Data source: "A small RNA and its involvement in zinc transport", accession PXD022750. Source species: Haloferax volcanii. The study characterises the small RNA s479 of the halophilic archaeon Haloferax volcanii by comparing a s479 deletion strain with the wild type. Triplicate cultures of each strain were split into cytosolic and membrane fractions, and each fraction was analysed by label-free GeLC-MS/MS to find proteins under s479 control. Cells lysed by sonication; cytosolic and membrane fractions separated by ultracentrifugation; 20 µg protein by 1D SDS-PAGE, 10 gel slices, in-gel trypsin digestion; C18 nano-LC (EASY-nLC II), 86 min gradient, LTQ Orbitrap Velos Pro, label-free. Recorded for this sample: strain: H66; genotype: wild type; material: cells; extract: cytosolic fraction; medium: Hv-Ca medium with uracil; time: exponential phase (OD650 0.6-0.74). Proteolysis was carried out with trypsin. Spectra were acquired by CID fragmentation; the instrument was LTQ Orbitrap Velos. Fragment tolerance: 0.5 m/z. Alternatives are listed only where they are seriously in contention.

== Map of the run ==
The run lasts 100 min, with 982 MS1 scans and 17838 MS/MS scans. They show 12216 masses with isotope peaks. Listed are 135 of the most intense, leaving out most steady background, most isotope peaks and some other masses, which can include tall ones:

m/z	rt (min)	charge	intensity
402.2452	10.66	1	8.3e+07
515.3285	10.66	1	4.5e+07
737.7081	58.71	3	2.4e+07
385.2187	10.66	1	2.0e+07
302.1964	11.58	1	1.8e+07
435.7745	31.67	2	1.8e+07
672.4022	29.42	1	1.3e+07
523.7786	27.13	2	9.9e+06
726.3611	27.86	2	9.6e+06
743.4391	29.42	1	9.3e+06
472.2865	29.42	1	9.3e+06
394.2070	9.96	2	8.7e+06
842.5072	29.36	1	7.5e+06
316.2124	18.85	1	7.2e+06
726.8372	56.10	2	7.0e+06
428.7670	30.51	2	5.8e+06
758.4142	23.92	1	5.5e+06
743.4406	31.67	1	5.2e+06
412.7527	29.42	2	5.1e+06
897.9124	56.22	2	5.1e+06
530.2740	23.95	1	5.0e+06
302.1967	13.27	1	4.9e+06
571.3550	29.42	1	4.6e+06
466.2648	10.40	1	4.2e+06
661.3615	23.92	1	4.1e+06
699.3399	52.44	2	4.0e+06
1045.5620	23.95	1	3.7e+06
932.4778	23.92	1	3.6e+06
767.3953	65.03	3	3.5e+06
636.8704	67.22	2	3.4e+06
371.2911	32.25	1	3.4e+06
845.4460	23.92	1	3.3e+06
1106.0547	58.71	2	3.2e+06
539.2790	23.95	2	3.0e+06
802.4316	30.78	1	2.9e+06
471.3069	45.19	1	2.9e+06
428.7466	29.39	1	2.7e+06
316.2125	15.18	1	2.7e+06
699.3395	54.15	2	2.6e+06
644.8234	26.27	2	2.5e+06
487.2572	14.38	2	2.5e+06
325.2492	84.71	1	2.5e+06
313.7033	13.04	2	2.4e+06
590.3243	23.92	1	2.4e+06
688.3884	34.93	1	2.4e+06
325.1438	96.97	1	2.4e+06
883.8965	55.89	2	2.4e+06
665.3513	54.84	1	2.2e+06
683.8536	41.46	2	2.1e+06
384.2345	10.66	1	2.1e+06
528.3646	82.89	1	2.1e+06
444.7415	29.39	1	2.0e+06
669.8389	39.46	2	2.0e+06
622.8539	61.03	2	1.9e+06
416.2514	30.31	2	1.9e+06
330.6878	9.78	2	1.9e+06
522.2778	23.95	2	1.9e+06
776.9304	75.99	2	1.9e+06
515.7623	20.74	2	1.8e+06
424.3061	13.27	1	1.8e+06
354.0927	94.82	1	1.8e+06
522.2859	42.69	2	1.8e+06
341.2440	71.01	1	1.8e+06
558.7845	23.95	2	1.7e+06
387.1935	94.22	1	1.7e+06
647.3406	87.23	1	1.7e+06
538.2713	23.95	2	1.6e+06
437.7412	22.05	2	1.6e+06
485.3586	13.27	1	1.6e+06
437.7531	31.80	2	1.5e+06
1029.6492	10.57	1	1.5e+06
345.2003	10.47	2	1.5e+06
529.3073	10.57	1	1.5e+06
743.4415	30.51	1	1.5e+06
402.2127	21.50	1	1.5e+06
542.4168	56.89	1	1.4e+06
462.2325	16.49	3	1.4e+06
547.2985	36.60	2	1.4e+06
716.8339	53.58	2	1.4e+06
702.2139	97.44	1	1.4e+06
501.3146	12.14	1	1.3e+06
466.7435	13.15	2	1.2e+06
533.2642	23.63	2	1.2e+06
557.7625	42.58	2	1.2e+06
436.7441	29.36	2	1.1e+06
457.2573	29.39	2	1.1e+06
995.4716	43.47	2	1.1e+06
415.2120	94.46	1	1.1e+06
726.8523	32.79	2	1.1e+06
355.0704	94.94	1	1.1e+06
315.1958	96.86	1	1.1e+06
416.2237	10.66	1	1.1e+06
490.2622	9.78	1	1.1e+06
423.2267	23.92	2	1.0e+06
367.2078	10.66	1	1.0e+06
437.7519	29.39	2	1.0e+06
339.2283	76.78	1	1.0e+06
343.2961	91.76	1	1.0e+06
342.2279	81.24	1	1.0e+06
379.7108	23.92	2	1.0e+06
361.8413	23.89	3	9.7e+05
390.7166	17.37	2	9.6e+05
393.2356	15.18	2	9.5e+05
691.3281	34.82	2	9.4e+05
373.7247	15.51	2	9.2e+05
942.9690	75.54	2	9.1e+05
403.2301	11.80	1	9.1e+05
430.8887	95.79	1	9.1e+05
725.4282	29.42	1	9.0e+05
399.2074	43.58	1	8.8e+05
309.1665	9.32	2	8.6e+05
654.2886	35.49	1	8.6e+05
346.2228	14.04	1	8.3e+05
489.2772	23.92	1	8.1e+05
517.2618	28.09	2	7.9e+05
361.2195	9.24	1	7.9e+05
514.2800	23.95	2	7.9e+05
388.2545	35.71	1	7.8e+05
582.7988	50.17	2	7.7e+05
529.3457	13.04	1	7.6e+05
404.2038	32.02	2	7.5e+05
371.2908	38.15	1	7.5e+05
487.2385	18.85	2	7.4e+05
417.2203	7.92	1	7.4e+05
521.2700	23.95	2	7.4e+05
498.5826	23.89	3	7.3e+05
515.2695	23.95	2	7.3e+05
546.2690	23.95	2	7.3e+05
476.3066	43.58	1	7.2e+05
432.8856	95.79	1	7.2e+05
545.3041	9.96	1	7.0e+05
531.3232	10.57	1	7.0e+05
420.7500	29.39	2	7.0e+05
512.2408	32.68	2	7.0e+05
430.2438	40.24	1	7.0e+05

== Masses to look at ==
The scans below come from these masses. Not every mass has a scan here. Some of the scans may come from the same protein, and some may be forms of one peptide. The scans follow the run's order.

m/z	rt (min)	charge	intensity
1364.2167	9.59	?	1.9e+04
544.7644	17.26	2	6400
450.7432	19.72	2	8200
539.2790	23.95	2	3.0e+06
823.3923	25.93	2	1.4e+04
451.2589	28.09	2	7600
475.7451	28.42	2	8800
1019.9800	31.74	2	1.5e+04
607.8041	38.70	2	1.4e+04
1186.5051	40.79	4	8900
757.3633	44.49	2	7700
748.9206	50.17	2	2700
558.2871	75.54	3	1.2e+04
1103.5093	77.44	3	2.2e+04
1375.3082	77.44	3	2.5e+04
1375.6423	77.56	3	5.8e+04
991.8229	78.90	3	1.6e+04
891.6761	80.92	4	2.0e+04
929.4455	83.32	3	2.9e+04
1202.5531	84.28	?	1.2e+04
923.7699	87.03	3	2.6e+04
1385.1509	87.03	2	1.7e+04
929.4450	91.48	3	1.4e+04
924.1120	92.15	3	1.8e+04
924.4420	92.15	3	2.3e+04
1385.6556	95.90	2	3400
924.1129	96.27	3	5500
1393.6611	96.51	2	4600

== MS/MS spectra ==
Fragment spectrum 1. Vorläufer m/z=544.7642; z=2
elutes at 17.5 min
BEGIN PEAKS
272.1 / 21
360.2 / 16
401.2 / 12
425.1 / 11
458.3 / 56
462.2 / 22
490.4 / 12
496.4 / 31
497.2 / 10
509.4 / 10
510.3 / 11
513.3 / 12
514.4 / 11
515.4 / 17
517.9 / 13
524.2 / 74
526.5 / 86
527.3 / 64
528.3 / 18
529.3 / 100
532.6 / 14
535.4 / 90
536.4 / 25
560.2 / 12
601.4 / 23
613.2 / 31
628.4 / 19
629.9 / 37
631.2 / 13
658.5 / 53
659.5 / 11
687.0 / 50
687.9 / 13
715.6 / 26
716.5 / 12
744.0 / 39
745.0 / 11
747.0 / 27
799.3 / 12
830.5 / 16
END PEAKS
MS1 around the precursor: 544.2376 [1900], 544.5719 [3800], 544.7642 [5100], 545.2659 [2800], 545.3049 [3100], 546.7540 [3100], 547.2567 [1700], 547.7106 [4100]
Fragment matches: y2 at 272.1 | b3 at 360.2 | y3 at 401.2 | y4 at 458.3 | y5 at 529.3 | p-H2O 2+ at 535.4 | b5 at 560.2 | y6 at 628.4 | b6 at 631.2 | b8-H2O at 799.3 | y8 at 830.5
Ranking:
#1 EETTVAGEPR | confident
Protein: Methyltransferase domain-containing protein (JK351_01410, A0A8T5C8Q1)

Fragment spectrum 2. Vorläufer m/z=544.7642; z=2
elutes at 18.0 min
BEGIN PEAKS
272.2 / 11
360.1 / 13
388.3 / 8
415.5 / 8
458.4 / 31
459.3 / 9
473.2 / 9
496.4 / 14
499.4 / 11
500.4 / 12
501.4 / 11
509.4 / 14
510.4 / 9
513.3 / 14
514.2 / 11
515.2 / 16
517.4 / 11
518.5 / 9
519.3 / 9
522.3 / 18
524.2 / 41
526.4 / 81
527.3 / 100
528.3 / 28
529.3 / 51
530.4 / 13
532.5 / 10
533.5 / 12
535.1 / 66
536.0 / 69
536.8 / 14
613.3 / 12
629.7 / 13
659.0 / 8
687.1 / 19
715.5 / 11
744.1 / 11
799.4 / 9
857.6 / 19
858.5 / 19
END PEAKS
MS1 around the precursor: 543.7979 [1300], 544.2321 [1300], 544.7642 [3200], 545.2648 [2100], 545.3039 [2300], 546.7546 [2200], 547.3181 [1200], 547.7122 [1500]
The same precursor as scan 1 and at about the same time. Recurring here: scan 1's b3, y2, y4 and y5.
Fragment matches: y2 at 272.2 | b3 at 360.1 | y4 at 458.4 | y4 13C at 459.3 | y5 at 529.3 | y5 13C at 530.4 | p-H2O 2+ at 536.0 | b6-H2O at 613.3 | b8-H2O at 799.4
Ranking:
#1 EETTVAGEPR | confident
Protein: Methyltransferase domain-containing protein (JK351_01410, A0A8T5C8Q1)

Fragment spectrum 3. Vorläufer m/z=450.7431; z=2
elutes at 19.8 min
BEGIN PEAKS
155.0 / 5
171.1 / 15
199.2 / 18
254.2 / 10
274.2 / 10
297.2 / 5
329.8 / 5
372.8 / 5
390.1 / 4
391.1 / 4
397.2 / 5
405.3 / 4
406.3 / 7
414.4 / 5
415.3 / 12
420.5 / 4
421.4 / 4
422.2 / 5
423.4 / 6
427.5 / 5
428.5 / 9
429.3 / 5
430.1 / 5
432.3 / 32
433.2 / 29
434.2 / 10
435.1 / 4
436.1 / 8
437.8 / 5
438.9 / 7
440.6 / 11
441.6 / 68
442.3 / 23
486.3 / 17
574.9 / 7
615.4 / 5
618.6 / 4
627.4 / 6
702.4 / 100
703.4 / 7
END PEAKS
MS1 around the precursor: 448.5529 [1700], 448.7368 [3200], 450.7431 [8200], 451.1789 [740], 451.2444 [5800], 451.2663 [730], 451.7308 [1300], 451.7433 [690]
Fragment matches: a2 at 171.1 | b2 at 199.2 | y2 at 274.2 | b4-H2O at 397.2 | b4 at 415.3 | p-H2O 2+ at 441.6 | y4 at 486.3 | y5 at 615.4 | b6 at 627.4 | y6 at 702.4 | y6 13C at 703.4
Ranking:
#1 VVSEPDVR | confident
Protein: Acetyltransferase (FQA18_00900, A0A6C0UU95)

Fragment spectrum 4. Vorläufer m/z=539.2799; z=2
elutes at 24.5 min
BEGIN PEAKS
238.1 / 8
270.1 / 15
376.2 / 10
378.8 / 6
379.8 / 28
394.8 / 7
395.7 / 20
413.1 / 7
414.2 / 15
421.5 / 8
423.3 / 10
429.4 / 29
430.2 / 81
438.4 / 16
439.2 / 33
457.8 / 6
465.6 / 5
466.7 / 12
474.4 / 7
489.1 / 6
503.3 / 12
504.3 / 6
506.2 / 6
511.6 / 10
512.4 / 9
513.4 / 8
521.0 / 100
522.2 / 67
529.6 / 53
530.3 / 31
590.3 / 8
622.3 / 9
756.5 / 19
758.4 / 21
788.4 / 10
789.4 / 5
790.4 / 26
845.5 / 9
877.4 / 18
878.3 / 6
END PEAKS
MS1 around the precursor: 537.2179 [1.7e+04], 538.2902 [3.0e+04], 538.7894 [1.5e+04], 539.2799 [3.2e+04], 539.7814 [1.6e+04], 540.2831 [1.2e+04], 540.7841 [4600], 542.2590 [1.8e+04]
Fragment matches: nothing assigned
Ranking: unassigned

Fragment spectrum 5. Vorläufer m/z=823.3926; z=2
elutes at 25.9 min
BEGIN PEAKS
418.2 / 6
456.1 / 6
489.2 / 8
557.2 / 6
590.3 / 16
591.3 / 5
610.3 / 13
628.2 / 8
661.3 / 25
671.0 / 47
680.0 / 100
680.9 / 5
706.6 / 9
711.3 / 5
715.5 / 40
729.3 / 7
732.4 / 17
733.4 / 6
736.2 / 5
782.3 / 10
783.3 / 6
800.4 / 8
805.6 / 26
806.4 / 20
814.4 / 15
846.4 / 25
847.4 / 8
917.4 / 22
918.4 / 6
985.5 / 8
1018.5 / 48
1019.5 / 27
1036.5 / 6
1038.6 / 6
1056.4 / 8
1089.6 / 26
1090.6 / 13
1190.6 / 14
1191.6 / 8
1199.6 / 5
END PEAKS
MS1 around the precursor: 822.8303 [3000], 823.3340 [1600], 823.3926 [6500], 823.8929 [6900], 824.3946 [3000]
Fragment matches: y4 at 418.2 | b5 at 456.1 | y5 at 489.2 | b6 at 557.2 | y6 at 590.3 | y6 13C at 591.3 | b7-H2O at 610.3 | b7 at 628.2 | y7 at 661.3 | y15-H2O 2+ at 671.0 | y15 2+ at 680.0 | y16-H2O 2+ at 706.6 | b8-H2O at 711.3 | y16 2+ at 715.5 | b8 at 729.3 | y8 at 732.4 | y8 13C at 733.4 | b9-H2O at 782.3 | b9-H2O 13C at 783.3 | b9 at 800.4 | p-H2O 2+ at 814.4 | y9 at 846.4 | y9 13C at 847.4 | y10 at 917.4 | y10 13C at 918.4 | b11 at 985.5 | y11 at 1018.5 | y11 13C at 1019.5 | b12-H2O at 1038.6 | b12 at 1056.4 | y12 at 1089.6 | y12 13C at 1090.6 | y13 at 1190.6 | y13 13C at 1191.6
Ranking:
#1 TDAPATATANAATADAGR | confident
Protein: Acetyltransferase (FQA18_00900, A0A6C0UU95)

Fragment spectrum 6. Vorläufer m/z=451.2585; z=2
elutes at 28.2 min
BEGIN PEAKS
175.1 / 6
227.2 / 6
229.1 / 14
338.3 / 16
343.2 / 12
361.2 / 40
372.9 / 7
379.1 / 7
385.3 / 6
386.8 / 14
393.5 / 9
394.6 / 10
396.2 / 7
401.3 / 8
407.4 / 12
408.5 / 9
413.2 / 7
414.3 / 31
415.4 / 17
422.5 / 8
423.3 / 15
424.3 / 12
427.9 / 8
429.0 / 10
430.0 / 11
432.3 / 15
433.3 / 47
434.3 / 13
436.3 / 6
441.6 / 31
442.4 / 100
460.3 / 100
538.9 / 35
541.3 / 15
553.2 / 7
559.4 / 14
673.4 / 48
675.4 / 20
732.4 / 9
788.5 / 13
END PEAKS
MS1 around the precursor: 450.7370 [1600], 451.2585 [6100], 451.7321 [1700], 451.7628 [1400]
Fragment matches: y1 at 175.1 | b2 at 229.1 | b3 at 343.2 | y3 at 361.2 | p-H2O 2+ at 442.4 | y4 at 460.3 | b5 at 541.3 | y5 at 559.4 | y6 at 673.4 | y7 at 788.5
Ranking:
#1 IDNVVSVR | confident
Protein: Methyltransferase domain-containing protein (JK351_01410, A0A8T5C8Q1)

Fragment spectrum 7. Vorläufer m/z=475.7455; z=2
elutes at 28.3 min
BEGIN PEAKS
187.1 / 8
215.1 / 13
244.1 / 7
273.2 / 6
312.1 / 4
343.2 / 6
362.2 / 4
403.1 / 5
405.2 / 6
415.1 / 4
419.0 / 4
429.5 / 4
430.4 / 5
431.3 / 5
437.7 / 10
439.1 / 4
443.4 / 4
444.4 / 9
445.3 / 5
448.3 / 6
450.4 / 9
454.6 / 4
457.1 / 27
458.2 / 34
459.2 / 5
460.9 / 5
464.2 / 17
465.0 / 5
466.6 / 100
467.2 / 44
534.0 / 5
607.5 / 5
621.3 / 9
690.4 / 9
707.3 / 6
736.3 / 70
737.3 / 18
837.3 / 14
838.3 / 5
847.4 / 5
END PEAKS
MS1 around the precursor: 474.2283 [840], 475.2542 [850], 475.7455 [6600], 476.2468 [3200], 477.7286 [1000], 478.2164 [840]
Fragment matches: a2 at 187.1 | b2 at 215.1 | y2 at 244.1 | b3-H2O at 312.1 | y3 at 343.2 | y4 at 458.2 | y4 13C at 459.2 | p-H2O 2+ at 466.6 | y5 at 621.3 | b6 at 707.3 | y6 at 736.3 | y6 13C at 737.3 | y7 at 837.3 | y7 13C at 838.3
Ranking:
#1 LTDYDVPK | confident
Protein: Tryptophan synthase alpha chain (trpA, P18284)

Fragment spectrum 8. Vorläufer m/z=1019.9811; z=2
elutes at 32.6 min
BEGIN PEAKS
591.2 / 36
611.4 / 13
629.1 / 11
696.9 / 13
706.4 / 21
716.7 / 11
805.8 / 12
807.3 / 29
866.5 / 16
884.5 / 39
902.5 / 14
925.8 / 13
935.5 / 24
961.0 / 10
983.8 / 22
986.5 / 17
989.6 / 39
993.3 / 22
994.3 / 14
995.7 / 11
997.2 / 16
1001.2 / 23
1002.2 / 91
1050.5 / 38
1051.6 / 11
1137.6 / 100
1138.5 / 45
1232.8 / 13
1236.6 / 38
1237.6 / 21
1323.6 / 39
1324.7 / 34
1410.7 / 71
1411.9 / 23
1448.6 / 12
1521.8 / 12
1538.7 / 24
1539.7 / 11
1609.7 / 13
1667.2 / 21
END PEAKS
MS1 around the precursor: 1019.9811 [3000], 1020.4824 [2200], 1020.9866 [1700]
Fragment matches: y5 at 591.2 | b7-H2O at 611.4 | y13-H2O 2+ at 696.9 | y6 at 706.4 | y7 at 807.3 | y17 2+ at 884.5 | b10 at 902.5 | y8 at 935.5 | b11 at 989.6 | y9 at 1050.5 | y9 13C at 1051.6 | y10 at 1137.6 | y10 13C at 1138.5 | b13 at 1232.8 | y11 at 1236.6 | y11 13C at 1237.6 | y12 at 1323.6 | y12 13C at 1324.7 | y13 at 1410.7 | y13 13C at 1411.9 | b15 at 1448.6 | y14 at 1538.7 | y14 13C at 1539.7 | y15 at 1609.7
Ranking:
#1 LGTTGAQSSVSDQTDSSLER | confident
Protein: Tryptophan synthase alpha chain (trpA, P18284)

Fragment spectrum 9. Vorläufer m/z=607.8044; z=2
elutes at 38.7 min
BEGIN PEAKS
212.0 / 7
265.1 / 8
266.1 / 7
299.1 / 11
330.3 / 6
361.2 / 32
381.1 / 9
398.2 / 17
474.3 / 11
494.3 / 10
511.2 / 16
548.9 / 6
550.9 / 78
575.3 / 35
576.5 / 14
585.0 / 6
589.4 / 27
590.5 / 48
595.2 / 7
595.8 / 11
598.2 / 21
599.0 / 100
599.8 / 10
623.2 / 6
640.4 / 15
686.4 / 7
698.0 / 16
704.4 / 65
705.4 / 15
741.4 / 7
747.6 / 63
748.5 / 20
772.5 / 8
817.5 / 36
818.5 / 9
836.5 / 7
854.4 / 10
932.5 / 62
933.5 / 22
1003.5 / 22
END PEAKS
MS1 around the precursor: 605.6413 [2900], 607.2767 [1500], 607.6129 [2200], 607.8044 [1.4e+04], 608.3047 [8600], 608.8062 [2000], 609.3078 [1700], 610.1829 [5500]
Fragment matches: b2 at 212.0 | b3-H2O at 265.1 | y3 at 361.2 | b4-NH3 at 381.1 | b4 at 398.2 | y4 at 474.3 | b5-NH3 at 494.3 | b5 at 511.2 | y10 2+ at 550.9 | y5 at 575.3 | y5 13C at 576.5 | p-H2O 2+ at 599.0 | b6-NH3 at 623.2 | b6 at 640.4 | y6-H2O at 686.4 | y6 at 704.4 | y6 13C at 705.4 | b7 at 741.4 | y7 at 817.5 | y7 13C at 818.5 | b8-H2O at 836.5 | b8 at 854.4 | y8 at 932.5 | y8 13C at 933.5 | y9 at 1003.5
Ranking:
#1 NPADIETLGER | confident
Protein: SDR family NAD(P)-dependent oxidoreductase (FQA18_14885, A0A6C0UP59)

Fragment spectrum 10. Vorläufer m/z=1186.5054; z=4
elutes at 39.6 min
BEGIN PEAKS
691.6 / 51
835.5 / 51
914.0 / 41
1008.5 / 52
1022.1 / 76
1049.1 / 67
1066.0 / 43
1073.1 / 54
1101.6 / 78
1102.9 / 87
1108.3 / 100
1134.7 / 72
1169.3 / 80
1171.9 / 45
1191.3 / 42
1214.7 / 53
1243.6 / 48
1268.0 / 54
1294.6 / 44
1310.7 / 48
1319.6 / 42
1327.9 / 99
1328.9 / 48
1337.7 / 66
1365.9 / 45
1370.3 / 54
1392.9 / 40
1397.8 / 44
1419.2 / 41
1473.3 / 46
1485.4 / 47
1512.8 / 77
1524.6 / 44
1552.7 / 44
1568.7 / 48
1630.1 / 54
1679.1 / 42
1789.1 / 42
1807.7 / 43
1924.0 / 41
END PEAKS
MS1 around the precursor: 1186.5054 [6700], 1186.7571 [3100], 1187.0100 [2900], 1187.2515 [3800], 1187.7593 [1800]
Fragment matches: nothing assigned
Ranking: none found

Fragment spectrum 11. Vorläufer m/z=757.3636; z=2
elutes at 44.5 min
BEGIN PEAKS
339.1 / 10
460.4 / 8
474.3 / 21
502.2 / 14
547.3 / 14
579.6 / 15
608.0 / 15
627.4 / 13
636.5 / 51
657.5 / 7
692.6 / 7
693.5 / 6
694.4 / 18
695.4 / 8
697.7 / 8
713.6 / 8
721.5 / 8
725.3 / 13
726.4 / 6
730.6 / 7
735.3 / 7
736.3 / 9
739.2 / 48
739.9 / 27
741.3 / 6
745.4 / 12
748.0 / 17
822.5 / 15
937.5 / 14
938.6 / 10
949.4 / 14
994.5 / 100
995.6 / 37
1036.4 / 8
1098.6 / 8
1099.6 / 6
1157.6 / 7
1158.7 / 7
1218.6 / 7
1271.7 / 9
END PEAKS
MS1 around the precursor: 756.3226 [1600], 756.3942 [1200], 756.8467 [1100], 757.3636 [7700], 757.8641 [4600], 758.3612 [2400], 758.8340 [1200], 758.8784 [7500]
Fragment matches: b4-H2O at 339.1 | y4 at 460.4 | b5-H2O at 502.2 | y5 at 547.3 | y10 2+ at 579.6 | y11 2+ at 608.0 | y12-H2O 2+ at 627.4 | y12 2+ at 636.5 | y6 at 694.4 | y6 13C at 695.4 | y7 at 822.5 | y8 at 937.5 | b9-H2O at 949.4 | y9 at 994.5 | y9 13C at 995.6 | b10-H2O at 1036.4 | y10 at 1157.6 | y12 at 1271.7
Ranking:
#1 ELGGYGDQM[Oxidation]SSLLK | confident
Protein: 2-oxoglutarate synthase subunit KorA (JK351_01000, A0A8T5C727)

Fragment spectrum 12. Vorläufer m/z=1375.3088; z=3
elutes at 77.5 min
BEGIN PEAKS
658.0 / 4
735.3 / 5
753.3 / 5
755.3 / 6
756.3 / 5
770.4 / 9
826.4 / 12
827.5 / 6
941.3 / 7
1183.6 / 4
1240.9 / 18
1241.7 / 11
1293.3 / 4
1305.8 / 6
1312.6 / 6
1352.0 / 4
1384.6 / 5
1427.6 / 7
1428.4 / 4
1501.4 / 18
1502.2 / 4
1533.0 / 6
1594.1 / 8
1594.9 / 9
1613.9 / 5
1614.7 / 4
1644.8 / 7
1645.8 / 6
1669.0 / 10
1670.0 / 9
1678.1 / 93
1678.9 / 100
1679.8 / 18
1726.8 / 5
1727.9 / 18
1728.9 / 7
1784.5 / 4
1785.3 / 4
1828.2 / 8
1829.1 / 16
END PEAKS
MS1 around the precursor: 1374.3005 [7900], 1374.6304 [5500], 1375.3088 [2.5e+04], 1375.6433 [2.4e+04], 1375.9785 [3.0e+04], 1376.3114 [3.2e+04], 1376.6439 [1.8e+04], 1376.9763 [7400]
Fragment matches: b8-NH3 at 753.3 | y7 at 755.3 | b8 at 770.4 | y8 at 826.4 | y8 13C at 827.5 | y9 at 941.3 | y11 at 1183.6 | y24 2+ at 1240.9 | y12 at 1312.6 | y27 2+ at 1427.6 | b16 at 1644.8 | b16 13C at 1645.8 | y32-H2O 2+ at 1669.0 | y32 2+ at 1678.1 | y16 at 1726.8 | y34 2+ at 1784.5 | y35 2+ at 1828.2
Ranking:
#1 LGGELSNVPASVFDEEPNADLGSVLTEAELEDAPHDDSGK | fairly confident
Protein: 2-oxoglutarate synthase subunit KorA (JK351_01000, A0A8T5C727)

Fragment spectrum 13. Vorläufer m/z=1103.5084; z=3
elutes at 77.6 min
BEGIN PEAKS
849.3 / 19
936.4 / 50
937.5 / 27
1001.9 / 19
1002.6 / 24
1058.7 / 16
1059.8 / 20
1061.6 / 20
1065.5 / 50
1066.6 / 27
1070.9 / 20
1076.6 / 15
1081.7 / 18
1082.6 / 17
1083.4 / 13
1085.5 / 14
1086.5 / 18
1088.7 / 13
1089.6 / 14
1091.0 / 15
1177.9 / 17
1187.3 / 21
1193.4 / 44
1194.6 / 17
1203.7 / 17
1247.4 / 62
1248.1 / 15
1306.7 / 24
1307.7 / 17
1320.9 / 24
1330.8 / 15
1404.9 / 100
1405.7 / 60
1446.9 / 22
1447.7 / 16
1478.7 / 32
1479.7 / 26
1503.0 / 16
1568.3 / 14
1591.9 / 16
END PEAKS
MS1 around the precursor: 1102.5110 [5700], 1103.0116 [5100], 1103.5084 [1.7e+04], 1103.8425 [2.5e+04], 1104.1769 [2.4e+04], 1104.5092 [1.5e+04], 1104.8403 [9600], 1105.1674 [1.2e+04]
Fragment matches: y7 at 849.3 | y8 at 936.4 | y8 13C at 937.5 | b19 2+ at 1001.9 | b20 2+ at 1058.7 | y9 at 1065.5 | y9 13C at 1066.6 | b11 at 1089.6 | b22 2+ at 1187.3 | y10 at 1193.4 | y21 2+ at 1203.7 | y22 2+ at 1247.4 | y11 at 1306.7 | y11 13C at 1307.7 | y23 2+ at 1320.9 | b25-H2O 2+ at 1330.8 | y25 2+ at 1404.9 | b27 2+ at 1446.9 | y13 at 1478.7 | y13 13C at 1479.7 | y14 at 1591.9
Ranking:
#1 VDGNDPAFSADEKEEILGDLQESAM[Oxidation]DVIER | fairly confident
Protein: Malate dehydrogenase (mdh, Q9P9L2)

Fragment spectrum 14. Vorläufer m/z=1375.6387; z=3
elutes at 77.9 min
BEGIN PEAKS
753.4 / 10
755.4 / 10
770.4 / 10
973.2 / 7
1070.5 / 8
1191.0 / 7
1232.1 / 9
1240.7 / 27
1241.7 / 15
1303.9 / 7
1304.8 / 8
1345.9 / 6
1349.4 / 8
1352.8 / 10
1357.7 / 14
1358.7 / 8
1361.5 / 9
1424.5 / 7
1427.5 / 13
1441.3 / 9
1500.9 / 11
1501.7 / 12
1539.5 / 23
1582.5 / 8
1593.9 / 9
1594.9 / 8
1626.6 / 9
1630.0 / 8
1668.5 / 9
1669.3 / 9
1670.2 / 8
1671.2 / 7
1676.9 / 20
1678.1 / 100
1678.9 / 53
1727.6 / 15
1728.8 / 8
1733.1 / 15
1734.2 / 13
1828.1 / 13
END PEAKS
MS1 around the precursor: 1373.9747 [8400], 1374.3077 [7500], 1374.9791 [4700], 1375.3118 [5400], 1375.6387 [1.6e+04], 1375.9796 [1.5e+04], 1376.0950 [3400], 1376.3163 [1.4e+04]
Fragment matches: b8-NH3 at 753.4 | y7 at 755.4 | b8 at 770.4 | y10 at 1070.5 | y24 2+ at 1240.7 | y27 2+ at 1427.5 | y28 2+ at 1500.9 | y30 2+ at 1593.9 | y32 2+ at 1678.1 | y33 2+ at 1727.6 | y35 2+ at 1828.1
Ranking:
#1 LGGELSNVPASVFDEEPNADLGSVLTEAELEDAPHDDSGK via the M+1 peak | tentative
#2 LGGELSNVPASVFDEEPN[Deamidated]ADLGSVLTEAELEDAPHDDSGK | doubtful
Protein: 2-oxoglutarate synthase subunit KorA (JK351_01000, A0A8T5C727), if the peptide is right

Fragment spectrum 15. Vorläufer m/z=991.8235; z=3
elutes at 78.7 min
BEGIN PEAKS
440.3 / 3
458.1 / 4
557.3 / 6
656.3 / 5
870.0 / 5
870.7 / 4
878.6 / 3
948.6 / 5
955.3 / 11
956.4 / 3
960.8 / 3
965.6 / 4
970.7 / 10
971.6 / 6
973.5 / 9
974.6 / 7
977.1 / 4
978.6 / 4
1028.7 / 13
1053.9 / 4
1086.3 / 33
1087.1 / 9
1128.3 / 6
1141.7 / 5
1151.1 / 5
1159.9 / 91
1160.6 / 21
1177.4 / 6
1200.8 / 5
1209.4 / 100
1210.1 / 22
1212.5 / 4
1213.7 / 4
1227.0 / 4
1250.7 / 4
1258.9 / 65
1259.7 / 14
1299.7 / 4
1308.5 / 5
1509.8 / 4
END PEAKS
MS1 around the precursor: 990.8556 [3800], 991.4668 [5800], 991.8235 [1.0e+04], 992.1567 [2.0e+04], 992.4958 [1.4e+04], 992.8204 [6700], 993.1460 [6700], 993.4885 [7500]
Fragment matches: b5-H2O at 440.3 | b5 at 458.1 | b6 at 557.3 | b7 at 656.3 | y15 2+ at 870.0 | y17 2+ at 955.3 | y18 2+ at 1028.7 | y19 2+ at 1086.3 | b21 2+ at 1128.3 | y20 2+ at 1159.9 | y21 2+ at 1209.4 | y22 2+ at 1258.9 | y23 2+ at 1308.5
Ranking:
#1 AGDDVVVFDM[Oxidation]GLNLSQVLIHDNVETEK | fairly confident
Protein: Ribonuclease J (rnj, A0A6C0UW94)

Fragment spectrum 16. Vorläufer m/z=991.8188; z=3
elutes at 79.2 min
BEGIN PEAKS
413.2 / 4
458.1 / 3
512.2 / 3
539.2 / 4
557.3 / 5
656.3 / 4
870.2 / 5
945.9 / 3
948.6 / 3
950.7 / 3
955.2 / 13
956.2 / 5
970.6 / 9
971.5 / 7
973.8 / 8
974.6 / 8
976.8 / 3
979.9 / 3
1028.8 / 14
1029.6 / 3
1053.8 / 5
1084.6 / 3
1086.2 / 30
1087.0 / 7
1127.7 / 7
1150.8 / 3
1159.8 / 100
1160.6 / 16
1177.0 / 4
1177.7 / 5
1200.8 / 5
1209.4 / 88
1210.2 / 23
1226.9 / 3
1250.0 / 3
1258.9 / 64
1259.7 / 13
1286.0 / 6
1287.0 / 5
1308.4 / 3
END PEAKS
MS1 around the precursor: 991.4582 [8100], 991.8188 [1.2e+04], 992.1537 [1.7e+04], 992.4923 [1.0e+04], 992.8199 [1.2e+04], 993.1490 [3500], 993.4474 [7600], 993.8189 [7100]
The same precursor as scan 15 and at about the same time. Shared peaks include that scan's y15 2+, y17 2+, y18 2+, y19 2+, y20 2+, y21 2+, y22 2+ and y23 2+.
Fragment matches: b5 at 458.1 | b6-H2O at 539.2 | b6 at 557.3 | b7 at 656.3 | y15 2+ at 870.2 | y17 2+ at 955.2 | y18 2+ at 1028.8 | y9 at 1084.6 | y19 2+ at 1086.2 | y20 2+ at 1159.8 | y21 2+ at 1209.4 | y22 2+ at 1258.9 | y23 2+ at 1308.4
Ranking:
#1 AGDDVVVFDM[Oxidation]GLNLSQVLIHDNVETEK | fairly confident
Protein: Ribonuclease J (rnj, A0A6C0UW94)

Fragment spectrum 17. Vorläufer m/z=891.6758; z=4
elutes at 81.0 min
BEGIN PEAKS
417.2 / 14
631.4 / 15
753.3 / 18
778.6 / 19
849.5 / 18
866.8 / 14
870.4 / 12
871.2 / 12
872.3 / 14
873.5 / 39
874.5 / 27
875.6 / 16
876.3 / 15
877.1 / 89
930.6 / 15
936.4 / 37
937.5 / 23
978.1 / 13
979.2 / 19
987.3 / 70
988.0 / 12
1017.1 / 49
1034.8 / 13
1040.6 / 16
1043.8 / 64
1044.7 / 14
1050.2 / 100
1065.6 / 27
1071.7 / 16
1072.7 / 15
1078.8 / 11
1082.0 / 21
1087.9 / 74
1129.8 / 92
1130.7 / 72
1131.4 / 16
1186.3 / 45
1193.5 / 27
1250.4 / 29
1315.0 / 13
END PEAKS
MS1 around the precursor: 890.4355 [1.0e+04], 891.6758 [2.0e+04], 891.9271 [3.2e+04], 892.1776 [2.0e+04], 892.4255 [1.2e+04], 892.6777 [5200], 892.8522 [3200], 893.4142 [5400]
Relative to scan 13, this peptide measures about 255.17 Da heavier. Shared peaks include that scan's y7, y8, y9 and y10. Moved by the same mass, divided by the ion's charge: that scan's b19 2+ to 1129.8 (b21 2+ here), b20 2+ to 1186.3 (b22 2+ here), b22 2+ to 1315.0 (b24 2+ here).
Fragment matches: y3 at 417.2 | y5 at 631.4 | y6 at 778.6 | y7 at 849.5 | b24 3+ at 877.1 | b17 2+ at 930.6 | y8 at 936.4 | y8 13C at 937.5 | b18-H2O 2+ at 978.1 | b18 2+ at 987.3 | b28 3+ at 1017.1 | b19-H2O 2+ at 1034.8 | b19 2+ at 1043.8 | b29 3+ at 1050.2 | y9 at 1065.6 | b10 at 1071.7 | b30 3+ at 1087.9 | b21 2+ at 1129.8 | b22 2+ at 1186.3 | y10 at 1193.5 | b23 2+ at 1250.4 | b24 2+ at 1315.0
Ranking:
#1 VRVDGNDPAFSADEKEEILGDLQESAM[Oxidation]DVIER | fairly confident
Protein: Malate dehydrogenase (mdh, Q9P9L2)

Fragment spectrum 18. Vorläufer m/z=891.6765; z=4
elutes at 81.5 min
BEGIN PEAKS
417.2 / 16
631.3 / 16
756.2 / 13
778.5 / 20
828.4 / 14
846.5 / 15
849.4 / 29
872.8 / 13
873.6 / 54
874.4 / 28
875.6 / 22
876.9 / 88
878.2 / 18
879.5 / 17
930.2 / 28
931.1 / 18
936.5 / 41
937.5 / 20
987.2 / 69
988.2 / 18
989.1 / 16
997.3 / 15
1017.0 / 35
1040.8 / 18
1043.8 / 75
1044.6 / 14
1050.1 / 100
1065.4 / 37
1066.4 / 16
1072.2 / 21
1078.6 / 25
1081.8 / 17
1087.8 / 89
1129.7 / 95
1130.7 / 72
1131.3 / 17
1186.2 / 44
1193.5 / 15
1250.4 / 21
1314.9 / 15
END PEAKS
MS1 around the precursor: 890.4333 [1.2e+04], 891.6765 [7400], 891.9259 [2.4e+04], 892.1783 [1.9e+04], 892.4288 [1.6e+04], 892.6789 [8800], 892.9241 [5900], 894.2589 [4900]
The same precursor as scan 17. The peaks in common include that scan's b30 3+, y3, y5, y6, y7, y8, y9 and y10.
Fragment matches: y3 at 417.2 | y5 at 631.3 | b7 at 756.2 | y6 at 778.5 | y7 at 849.4 | b24 3+ at 876.9 | y8 at 936.5 | y8 13C at 937.5 | b18 2+ at 987.2 | b28 3+ at 1017.0 | b19 2+ at 1043.8 | b29 3+ at 1050.1 | y9 at 1065.4 | y9 13C at 1066.4 | b20 2+ at 1072.2 | b30 3+ at 1087.8 | b21 2+ at 1129.7 | b22 2+ at 1186.2 | y10 at 1193.5 | b23 2+ at 1250.4 | b24 2+ at 1314.9
Ranking:
#1 VRVDGNDPAFSADEKEEILGDLQESAM[Oxidation]DVIER | confident
Protein: Malate dehydrogenase (mdh, Q9P9L2)

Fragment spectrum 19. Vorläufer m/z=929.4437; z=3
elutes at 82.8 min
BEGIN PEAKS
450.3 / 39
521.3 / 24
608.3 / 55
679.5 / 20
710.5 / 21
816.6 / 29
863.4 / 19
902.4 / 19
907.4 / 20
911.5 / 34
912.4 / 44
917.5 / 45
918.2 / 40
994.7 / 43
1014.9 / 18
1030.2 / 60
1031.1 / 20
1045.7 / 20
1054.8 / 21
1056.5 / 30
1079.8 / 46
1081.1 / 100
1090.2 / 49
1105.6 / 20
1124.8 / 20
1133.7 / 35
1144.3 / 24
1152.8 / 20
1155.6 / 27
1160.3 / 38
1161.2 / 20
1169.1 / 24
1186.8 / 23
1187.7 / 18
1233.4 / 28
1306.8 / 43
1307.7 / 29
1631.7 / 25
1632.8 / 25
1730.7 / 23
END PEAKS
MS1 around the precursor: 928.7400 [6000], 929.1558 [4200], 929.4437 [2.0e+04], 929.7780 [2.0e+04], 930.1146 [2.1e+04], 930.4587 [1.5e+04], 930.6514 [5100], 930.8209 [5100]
Fragment matches: y3 at 450.3 | y4 at 521.3 | y5 at 608.3 | y6 at 679.5 | b13 2+ at 710.5 | b15 2+ at 816.6 | b19-H2O 2+ at 1045.7 | b19 2+ at 1054.8 | y9 at 1056.5 | b20-H2O 2+ at 1081.1 | b20 2+ at 1090.2 | b21-H2O 2+ at 1124.8 | b21 2+ at 1133.7 | y10 at 1155.6 | b22-H2O 2+ at 1160.3 | b22 2+ at 1169.1 | b23 2+ at 1233.4 | b24 2+ at 1306.8 | b15 at 1631.7 | b15 13C at 1632.8 | b16 at 1730.7
Ranking:
#1 QEVADFLDSVDEALVVEM[Oxidation]TASAQFR | fairly confident
Protein: 2-oxoglutarate synthase subunit KorA (JK351_01000, A0A8T5C727)

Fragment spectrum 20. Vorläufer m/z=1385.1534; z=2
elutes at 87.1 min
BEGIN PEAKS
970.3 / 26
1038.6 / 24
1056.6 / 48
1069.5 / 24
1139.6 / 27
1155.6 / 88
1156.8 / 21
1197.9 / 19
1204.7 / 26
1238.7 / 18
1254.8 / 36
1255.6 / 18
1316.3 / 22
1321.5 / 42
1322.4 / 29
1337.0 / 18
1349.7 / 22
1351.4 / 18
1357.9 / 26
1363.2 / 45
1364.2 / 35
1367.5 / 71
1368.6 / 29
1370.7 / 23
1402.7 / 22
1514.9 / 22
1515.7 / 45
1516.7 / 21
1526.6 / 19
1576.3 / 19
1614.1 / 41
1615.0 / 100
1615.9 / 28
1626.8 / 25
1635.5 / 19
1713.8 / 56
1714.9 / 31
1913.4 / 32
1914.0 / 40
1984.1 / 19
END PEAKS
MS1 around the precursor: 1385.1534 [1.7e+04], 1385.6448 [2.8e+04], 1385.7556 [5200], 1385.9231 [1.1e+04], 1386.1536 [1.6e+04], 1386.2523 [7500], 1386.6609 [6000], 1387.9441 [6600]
Compared with scan 19, the neutral mass is about 17.02 Da lighter. Shared peaks include scan 19's y9 and y10. Moved by the same mass: that scan's b15 to 1615.0, b16 to 1713.8.
Fragment matches: b9-H2O at 970.3 | y9-H2O at 1038.6 | y9 at 1056.6 | b10-H2O at 1069.5 | y10 at 1155.6 | y10 13C at 1156.8 | y11 at 1254.8 | y11 13C at 1255.6 | y12-H2O at 1349.7 | y12 at 1367.5 | y12 13C at 1368.6 | b13 at 1402.7 | b14 at 1515.7 | b14 13C at 1516.7 | b15 at 1615.0 | b15 13C at 1615.9 | b16 at 1713.8 | b16 13C at 1714.9 | y18 at 1984.1
Ranking:
#1 [Gln->pyro-Glu]-QEVADFLDSVDEALVVEM[Oxidation]TASAQFR | tentative
Protein: 2-oxoglutarate synthase subunit KorA (JK351_01000, A0A8T5C727), if the peptide is right

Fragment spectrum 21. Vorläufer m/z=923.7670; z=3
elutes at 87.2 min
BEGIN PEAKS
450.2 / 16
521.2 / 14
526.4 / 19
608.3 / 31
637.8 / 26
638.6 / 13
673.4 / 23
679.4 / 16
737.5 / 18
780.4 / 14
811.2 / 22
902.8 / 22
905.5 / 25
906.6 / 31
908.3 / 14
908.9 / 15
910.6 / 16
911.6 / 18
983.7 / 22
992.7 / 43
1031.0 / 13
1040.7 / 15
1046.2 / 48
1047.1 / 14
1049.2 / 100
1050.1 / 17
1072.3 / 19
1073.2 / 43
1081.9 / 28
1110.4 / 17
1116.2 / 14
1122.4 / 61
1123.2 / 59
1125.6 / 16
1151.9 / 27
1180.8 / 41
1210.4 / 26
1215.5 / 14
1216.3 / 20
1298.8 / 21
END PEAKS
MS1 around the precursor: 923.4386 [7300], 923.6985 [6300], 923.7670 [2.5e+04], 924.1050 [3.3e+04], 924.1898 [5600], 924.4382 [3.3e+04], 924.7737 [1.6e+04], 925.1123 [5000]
Relative to scan 19, this peptide measures about 17.03 Da lighter. The peaks in common include scan 19's y3, y4, y5 and y6. Moved by the same mass, divided by the ion's charge: that scan's b19 2+ to 1046.2, b20 2+ to 1081.9.
Fragment matches: y3 at 450.2 | y4 at 521.2 | b5 at 526.4 | y5 at 608.3 | b6 at 673.4 | y6 at 679.4 | y7 at 780.4 | y18-H2O 2+ at 983.7 | y18 2+ at 992.7 | b19 2+ at 1046.2 | y19 2+ at 1049.2 | b20 2+ at 1081.9 | b21-H2O 2+ at 1116.2 | y20 2+ at 1122.4 | b22-H2O 2+ at 1151.9 | y22 2+ or b23-H2O 2+ at 1215.5
Ranking:
#1 [Gln->pyro-Glu]-QEVADFLDSVDEALVVEM[Oxidation]TASAQFR | fairly confident
Protein: 2-oxoglutarate synthase subunit KorA (JK351_01000, A0A8T5C727)

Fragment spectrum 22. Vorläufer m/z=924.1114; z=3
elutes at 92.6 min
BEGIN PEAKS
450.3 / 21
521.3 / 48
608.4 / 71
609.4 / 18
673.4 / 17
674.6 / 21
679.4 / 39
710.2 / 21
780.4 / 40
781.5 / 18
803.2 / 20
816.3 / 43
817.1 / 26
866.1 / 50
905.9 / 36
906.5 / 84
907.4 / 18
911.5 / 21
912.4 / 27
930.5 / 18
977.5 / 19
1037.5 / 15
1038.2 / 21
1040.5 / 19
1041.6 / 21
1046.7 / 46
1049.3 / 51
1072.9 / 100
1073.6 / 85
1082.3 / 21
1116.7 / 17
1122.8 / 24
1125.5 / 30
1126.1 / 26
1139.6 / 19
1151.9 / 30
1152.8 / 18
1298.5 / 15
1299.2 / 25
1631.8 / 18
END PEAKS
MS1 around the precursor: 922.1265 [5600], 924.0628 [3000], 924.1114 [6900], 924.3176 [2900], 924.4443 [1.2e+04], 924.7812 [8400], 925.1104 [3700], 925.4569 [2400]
Against scan 19, the neutral mass is about 16.00 Da lighter. Shared peaks include that scan's b13 2+, b15, b15 2+, y3, y4, y5 and y6. Moved by the same mass, divided by the ion's charge: that scan's b19 2+ to 1046.7, b20 2+ to 1082.3, b21 2+ to 1125.5, b24 2+ to 1298.5, y9 to 1040.5.
Fragment matches: y3 at 450.3 | y4 at 521.3 | y5 at 608.4 | y5 13C at 609.4 | b6-NH3 at 673.4 | y6 at 679.4 | b13 2+ at 710.2 | y7 at 780.4 | y7 13C at 781.5 | b15 2+ at 816.3 | b16 2+ at 866.1 | y8 at 911.5 | b17 2+ at 930.5 | a9 at 977.5 | b19-H2O 2+ at 1037.5 | y9 at 1040.5 | b19 2+ at 1046.7 | b20 2+ at 1082.3 | b21-H2O 2+ at 1116.7 | b21 2+ at 1125.5 | y10 at 1139.6 | b24 2+ at 1298.5 | b15 at 1631.8
Ranking:
#1 QEVADFLDSVDEALVVEMTASAQFR | fairly confident
Protein: 2-oxoglutarate synthase subunit KorA (JK351_01000, A0A8T5C727)

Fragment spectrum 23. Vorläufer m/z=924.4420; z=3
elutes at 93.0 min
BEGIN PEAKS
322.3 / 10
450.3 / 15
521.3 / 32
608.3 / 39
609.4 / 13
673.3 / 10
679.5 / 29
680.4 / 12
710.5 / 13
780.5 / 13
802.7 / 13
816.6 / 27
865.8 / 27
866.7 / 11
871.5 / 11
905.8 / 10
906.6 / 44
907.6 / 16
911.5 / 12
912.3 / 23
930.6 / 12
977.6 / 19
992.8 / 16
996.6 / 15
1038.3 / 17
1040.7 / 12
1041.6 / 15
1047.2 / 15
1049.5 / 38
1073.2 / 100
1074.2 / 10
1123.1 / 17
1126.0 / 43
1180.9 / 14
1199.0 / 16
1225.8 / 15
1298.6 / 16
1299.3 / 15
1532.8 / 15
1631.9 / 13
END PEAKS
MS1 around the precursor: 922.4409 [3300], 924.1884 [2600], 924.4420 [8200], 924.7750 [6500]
Fragment matches: y2 at 322.3 | y3 at 450.3 | y4 at 521.3 | y5 at 608.3 | y5 13C at 609.4 | b6-NH3 at 673.3 | y6 at 679.5 | y6 13C at 680.4 | b13 2+ at 710.5 | y7 at 780.5 | b15 2+ at 816.6 | b16 2+ at 865.8 | y8 at 911.5 | b17 2+ at 930.6 | y9 at 1040.7 | b20-H2O 2+ at 1073.2 | b21 2+ at 1126.0 | b24 2+ at 1298.6 | b14 at 1532.8 | b15 at 1631.9
Ranking:
#1 QEVADFLDSVDEALVVEMTASAQFR via the M+1 peak | tentative
#2 Q[Deamidated]EVADFLDSVDEALVVEMTASAQFR | doubtful
Protein: 2-oxoglutarate synthase subunit KorA (JK351_01000, A0A8T5C727), if the peptide is right

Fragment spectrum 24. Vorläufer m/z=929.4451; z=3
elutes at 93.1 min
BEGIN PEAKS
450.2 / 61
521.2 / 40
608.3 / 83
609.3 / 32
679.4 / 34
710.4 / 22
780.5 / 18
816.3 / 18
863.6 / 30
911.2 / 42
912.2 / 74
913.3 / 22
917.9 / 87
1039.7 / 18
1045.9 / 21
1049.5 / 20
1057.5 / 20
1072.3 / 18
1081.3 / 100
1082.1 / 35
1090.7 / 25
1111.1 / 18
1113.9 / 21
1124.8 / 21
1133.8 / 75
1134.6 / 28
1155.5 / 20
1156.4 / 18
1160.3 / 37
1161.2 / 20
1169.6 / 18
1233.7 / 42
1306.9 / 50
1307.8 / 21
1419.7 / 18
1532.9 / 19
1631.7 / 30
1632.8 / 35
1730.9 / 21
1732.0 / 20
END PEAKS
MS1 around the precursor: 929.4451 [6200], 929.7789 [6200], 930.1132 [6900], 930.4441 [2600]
The same precursor as scan 19, but 10 min later. Shared peaks include scan 19's b16, b21 2+, b24 2+, y3, y4, y5, y6 and y10.
Fragment matches: y3 at 450.2 | y4 at 521.2 | y5 at 608.3 | y5 13C at 609.3 | y6 at 679.4 | b13 2+ at 710.4 | y7 at 780.5 | b15 2+ at 816.3 | b20-H2O 2+ at 1081.3 | b21-H2O 2+ at 1124.8 | b21 2+ at 1133.8 | y10 at 1155.5 | y10 13C at 1156.4 | b22-H2O 2+ at 1160.3 | b24 2+ at 1306.9 | b13 at 1419.7 | b15 at 1631.7 | b15 13C at 1632.8 | b16 at 1730.9 | b16 13C at 1732.0
Ranking:
#1 QEVADFLDSVDEALVVEM[Oxidation]TASAQFR | fairly confident
Protein: 2-oxoglutarate synthase subunit KorA (JK351_01000, A0A8T5C727)

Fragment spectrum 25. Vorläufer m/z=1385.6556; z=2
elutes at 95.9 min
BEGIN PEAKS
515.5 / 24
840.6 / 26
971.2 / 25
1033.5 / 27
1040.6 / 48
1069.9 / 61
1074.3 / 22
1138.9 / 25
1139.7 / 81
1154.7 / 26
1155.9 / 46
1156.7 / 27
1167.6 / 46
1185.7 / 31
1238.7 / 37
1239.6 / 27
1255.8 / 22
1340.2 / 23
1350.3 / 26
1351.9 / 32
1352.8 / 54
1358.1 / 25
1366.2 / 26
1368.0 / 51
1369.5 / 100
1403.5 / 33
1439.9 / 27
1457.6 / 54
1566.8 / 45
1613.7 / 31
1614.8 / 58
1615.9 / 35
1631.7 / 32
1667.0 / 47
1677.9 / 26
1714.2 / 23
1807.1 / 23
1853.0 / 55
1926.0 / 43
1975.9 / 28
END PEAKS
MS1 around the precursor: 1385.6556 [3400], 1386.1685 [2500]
Same neutral mass as scan 22, in a different charge state, but 3 min later. The peaks in common include that scan's b15, y9 and y10.
Fragment matches: a5 at 515.5 | y9 at 1040.6 | y10 at 1139.7 | y11 at 1238.7 | y11 13C at 1239.6 | y12 at 1351.9 | b15-NH3 at 1614.8 | b15-NH3 13C at 1615.9 | b15 at 1631.7 | y15 at 1667.0 | y17 at 1853.0
Ranking:
#1 QEVADFLDSVDEALVVEMTASAQFR | fairly confident
Protein: 2-oxoglutarate synthase subunit KorA (JK351_01000, A0A8T5C727)

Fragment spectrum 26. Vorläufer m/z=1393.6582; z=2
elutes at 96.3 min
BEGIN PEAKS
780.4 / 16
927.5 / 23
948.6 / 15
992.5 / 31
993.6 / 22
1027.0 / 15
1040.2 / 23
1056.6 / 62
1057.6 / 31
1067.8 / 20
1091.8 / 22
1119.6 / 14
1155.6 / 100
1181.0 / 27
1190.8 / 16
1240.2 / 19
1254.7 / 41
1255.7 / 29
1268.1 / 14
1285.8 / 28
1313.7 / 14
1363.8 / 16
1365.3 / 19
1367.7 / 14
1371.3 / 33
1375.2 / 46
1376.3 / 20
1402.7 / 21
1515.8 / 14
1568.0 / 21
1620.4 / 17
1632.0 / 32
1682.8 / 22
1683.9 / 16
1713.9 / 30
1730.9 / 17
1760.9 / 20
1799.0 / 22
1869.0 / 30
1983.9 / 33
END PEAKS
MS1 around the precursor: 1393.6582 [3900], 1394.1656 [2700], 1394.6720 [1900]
Same neutral mass as scan 19, in a different charge state, but 13 min later. Shared peaks include scan 19's b15, b16, y9 and y10.
Fragment matches: y7 at 780.4 | y8 at 927.5 | y18 2+ at 992.5 | y19-H2O 2+ at 1040.2 | y9 at 1056.6 | y9 13C at 1057.6 | y10 at 1155.6 | y11 at 1254.7 | y11 13C at 1255.7 | y12 at 1367.7 | b13-NH3 at 1402.7 | b14-NH3 at 1515.8 | y14 at 1568.0 | b15 at 1632.0 | y15 at 1682.8 | y15 13C at 1683.9 | b16-NH3 at 1713.9 | b16 at 1730.9 | y17 at 1869.0 | y18 at 1983.9
Ranking:
#1 QEVADFLDSVDEALVVEM[Oxidation]TASAQFR | fairly confident
Protein: 2-oxoglutarate synthase subunit KorA (JK351_01000, A0A8T5C727)

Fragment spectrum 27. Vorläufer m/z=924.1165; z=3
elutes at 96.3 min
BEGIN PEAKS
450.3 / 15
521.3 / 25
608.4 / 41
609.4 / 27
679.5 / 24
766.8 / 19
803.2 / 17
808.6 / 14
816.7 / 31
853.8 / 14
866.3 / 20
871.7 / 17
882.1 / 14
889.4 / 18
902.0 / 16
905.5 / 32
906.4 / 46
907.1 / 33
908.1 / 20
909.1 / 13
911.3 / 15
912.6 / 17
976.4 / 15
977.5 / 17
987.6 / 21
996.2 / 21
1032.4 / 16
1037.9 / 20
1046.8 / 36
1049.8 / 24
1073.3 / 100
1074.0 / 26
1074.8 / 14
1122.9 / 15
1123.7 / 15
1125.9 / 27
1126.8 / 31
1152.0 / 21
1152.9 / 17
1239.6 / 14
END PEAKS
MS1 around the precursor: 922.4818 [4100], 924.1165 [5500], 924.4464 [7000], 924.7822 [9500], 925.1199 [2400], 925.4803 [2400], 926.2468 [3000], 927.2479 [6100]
The same precursor as scan 22, but 4 min later. The peaks in common include scan 22's b16 2+, b19 2+, b21 2+, y3, y4, y5, y6 and y8.
Fragment matches: y3 at 450.3 | y4 at 521.3 | y5 at 608.4 | y6 at 679.5 | b14 2+ at 766.8 | b15 2+ at 816.7 | b16 2+ at 866.3 | y8 at 911.3 | b18 2+ at 996.2 | b19 2+ at 1046.8 | b20-H2O 2+ at 1073.3 | b21 2+ at 1125.9
Ranking:
#1 QEVADFLDSVDEALVVEMTASAQFR | fairly confident
Protein: 2-oxoglutarate synthase subunit KorA (JK351_01000, A0A8T5C727)

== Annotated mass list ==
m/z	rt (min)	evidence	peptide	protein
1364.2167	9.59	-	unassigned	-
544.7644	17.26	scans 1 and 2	EETTVAGEPR	Methyltransferase domain-containing protein (A0A8T5C8Q1)
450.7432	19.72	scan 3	VVSEPDVR	Acetyltransferase (A0A6C0UU95)
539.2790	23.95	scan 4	unassigned	-
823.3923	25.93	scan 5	TDAPATATANAATADAGR	Acetyltransferase (A0A6C0UU95)
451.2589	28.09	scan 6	IDNVVSVR	Methyltransferase domain-containing protein (A0A8T5C8Q1)
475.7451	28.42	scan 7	LTDYDVPK	trpA
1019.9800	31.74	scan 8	LGTTGAQSSVSDQTDSSLER	trpA
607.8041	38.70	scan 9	NPADIETLGER	SDR family NAD(P)-dependent oxidoreductase (A0A6C0UP59)
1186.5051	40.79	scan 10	unassigned	-
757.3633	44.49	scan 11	ELGGYGDQM[Oxidation]SSLLK	2-oxoglutarate synthase subunit KorA (A0A8T5C727)
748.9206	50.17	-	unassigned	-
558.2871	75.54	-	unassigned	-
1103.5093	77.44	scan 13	VDGNDPAFSADEKEEILGDLQESAM[Oxidation]DVIER	mdh
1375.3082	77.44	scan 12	LGGELSNVPASVFDEEPNADLGSVLTEAELEDAPHDDSGK	2-oxoglutarate synthase subunit KorA (A0A8T5C727)
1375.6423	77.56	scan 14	LGGELSNVPASVFDEEPNADLGSVLTEAELEDAPHDDSGK via the M+1 peak (only a guess)	2-oxoglutarate synthase subunit KorA (A0A8T5C727), if the peptide is right
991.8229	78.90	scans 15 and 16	AGDDVVVFDM[Oxidation]GLNLSQVLIHDNVETEK	rnj
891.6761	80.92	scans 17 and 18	VRVDGNDPAFSADEKEEILGDLQESAM[Oxidation]DVIER	mdh
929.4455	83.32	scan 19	QEVADFLDSVDEALVVEM[Oxidation]TASAQFR	2-oxoglutarate synthase subunit KorA (A0A8T5C727)
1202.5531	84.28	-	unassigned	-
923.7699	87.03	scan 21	[Gln->pyro-Glu]-QEVADFLDSVDEALVVEM[Oxidation]TASAQFR	2-oxoglutarate synthase subunit KorA (A0A8T5C727)
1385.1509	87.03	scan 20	[Gln->pyro-Glu]-QEVADFLDSVDEALVVEM[Oxidation]TASAQFR (uncertain)	2-oxoglutarate synthase subunit KorA (A0A8T5C727), if the peptide is right
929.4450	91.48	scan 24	QEVADFLDSVDEALVVEM[Oxidation]TASAQFR	2-oxoglutarate synthase subunit KorA (A0A8T5C727)
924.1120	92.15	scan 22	QEVADFLDSVDEALVVEMTASAQFR	2-oxoglutarate synthase subunit KorA (A0A8T5C727)
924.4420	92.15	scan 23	QEVADFLDSVDEALVVEMTASAQFR via the M+1 peak (only a guess)	2-oxoglutarate synthase subunit KorA (A0A8T5C727), if the peptide is right
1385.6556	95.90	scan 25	QEVADFLDSVDEALVVEMTASAQFR	2-oxoglutarate synthase subunit KorA (A0A8T5C727)
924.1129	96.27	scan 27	QEVADFLDSVDEALVVEMTASAQFR	2-oxoglutarate synthase subunit KorA (A0A8T5C727)
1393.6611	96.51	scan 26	QEVADFLDSVDEALVVEM[Oxidation]TASAQFR	2-oxoglutarate synthase subunit KorA (A0A8T5C727)

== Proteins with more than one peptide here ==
- Scans 1, 2 and 6: 2 peptides of Methyltransferase domain-containing protein (JK351_01410, A0A8T5C8Q1). These scans cover residues 82-89 and 146-155 of its 199 residues.
- Scans 3 and 5: 2 peptides of Acetyltransferase (FQA18_00900, A0A6C0UU95). These scans cover residues 2-19 and 156-163 of its 213 residues.
- Scans 7 and 8: 2 peptides of Tryptophan synthase alpha chain (trpA, P18284). These scans cover residues 175-202 of its 277 residues.
- Scans 11, 12, 19, 21, 22, 24, 25, 26 and 27: 3 peptides of 2-oxoglutarate synthase subunit KorA (JK351_01000, A0A8T5C727). These scans cover residues 391-430, 550-574 and 580-593 of its 631 residues. Scans 14, 20 and 23 may belong here too.
- Scans 13, 17 and 18: 2 peptides of Malate dehydrogenase (mdh, Q9P9L2). These scans cover residues 187-218 of its 304 residues.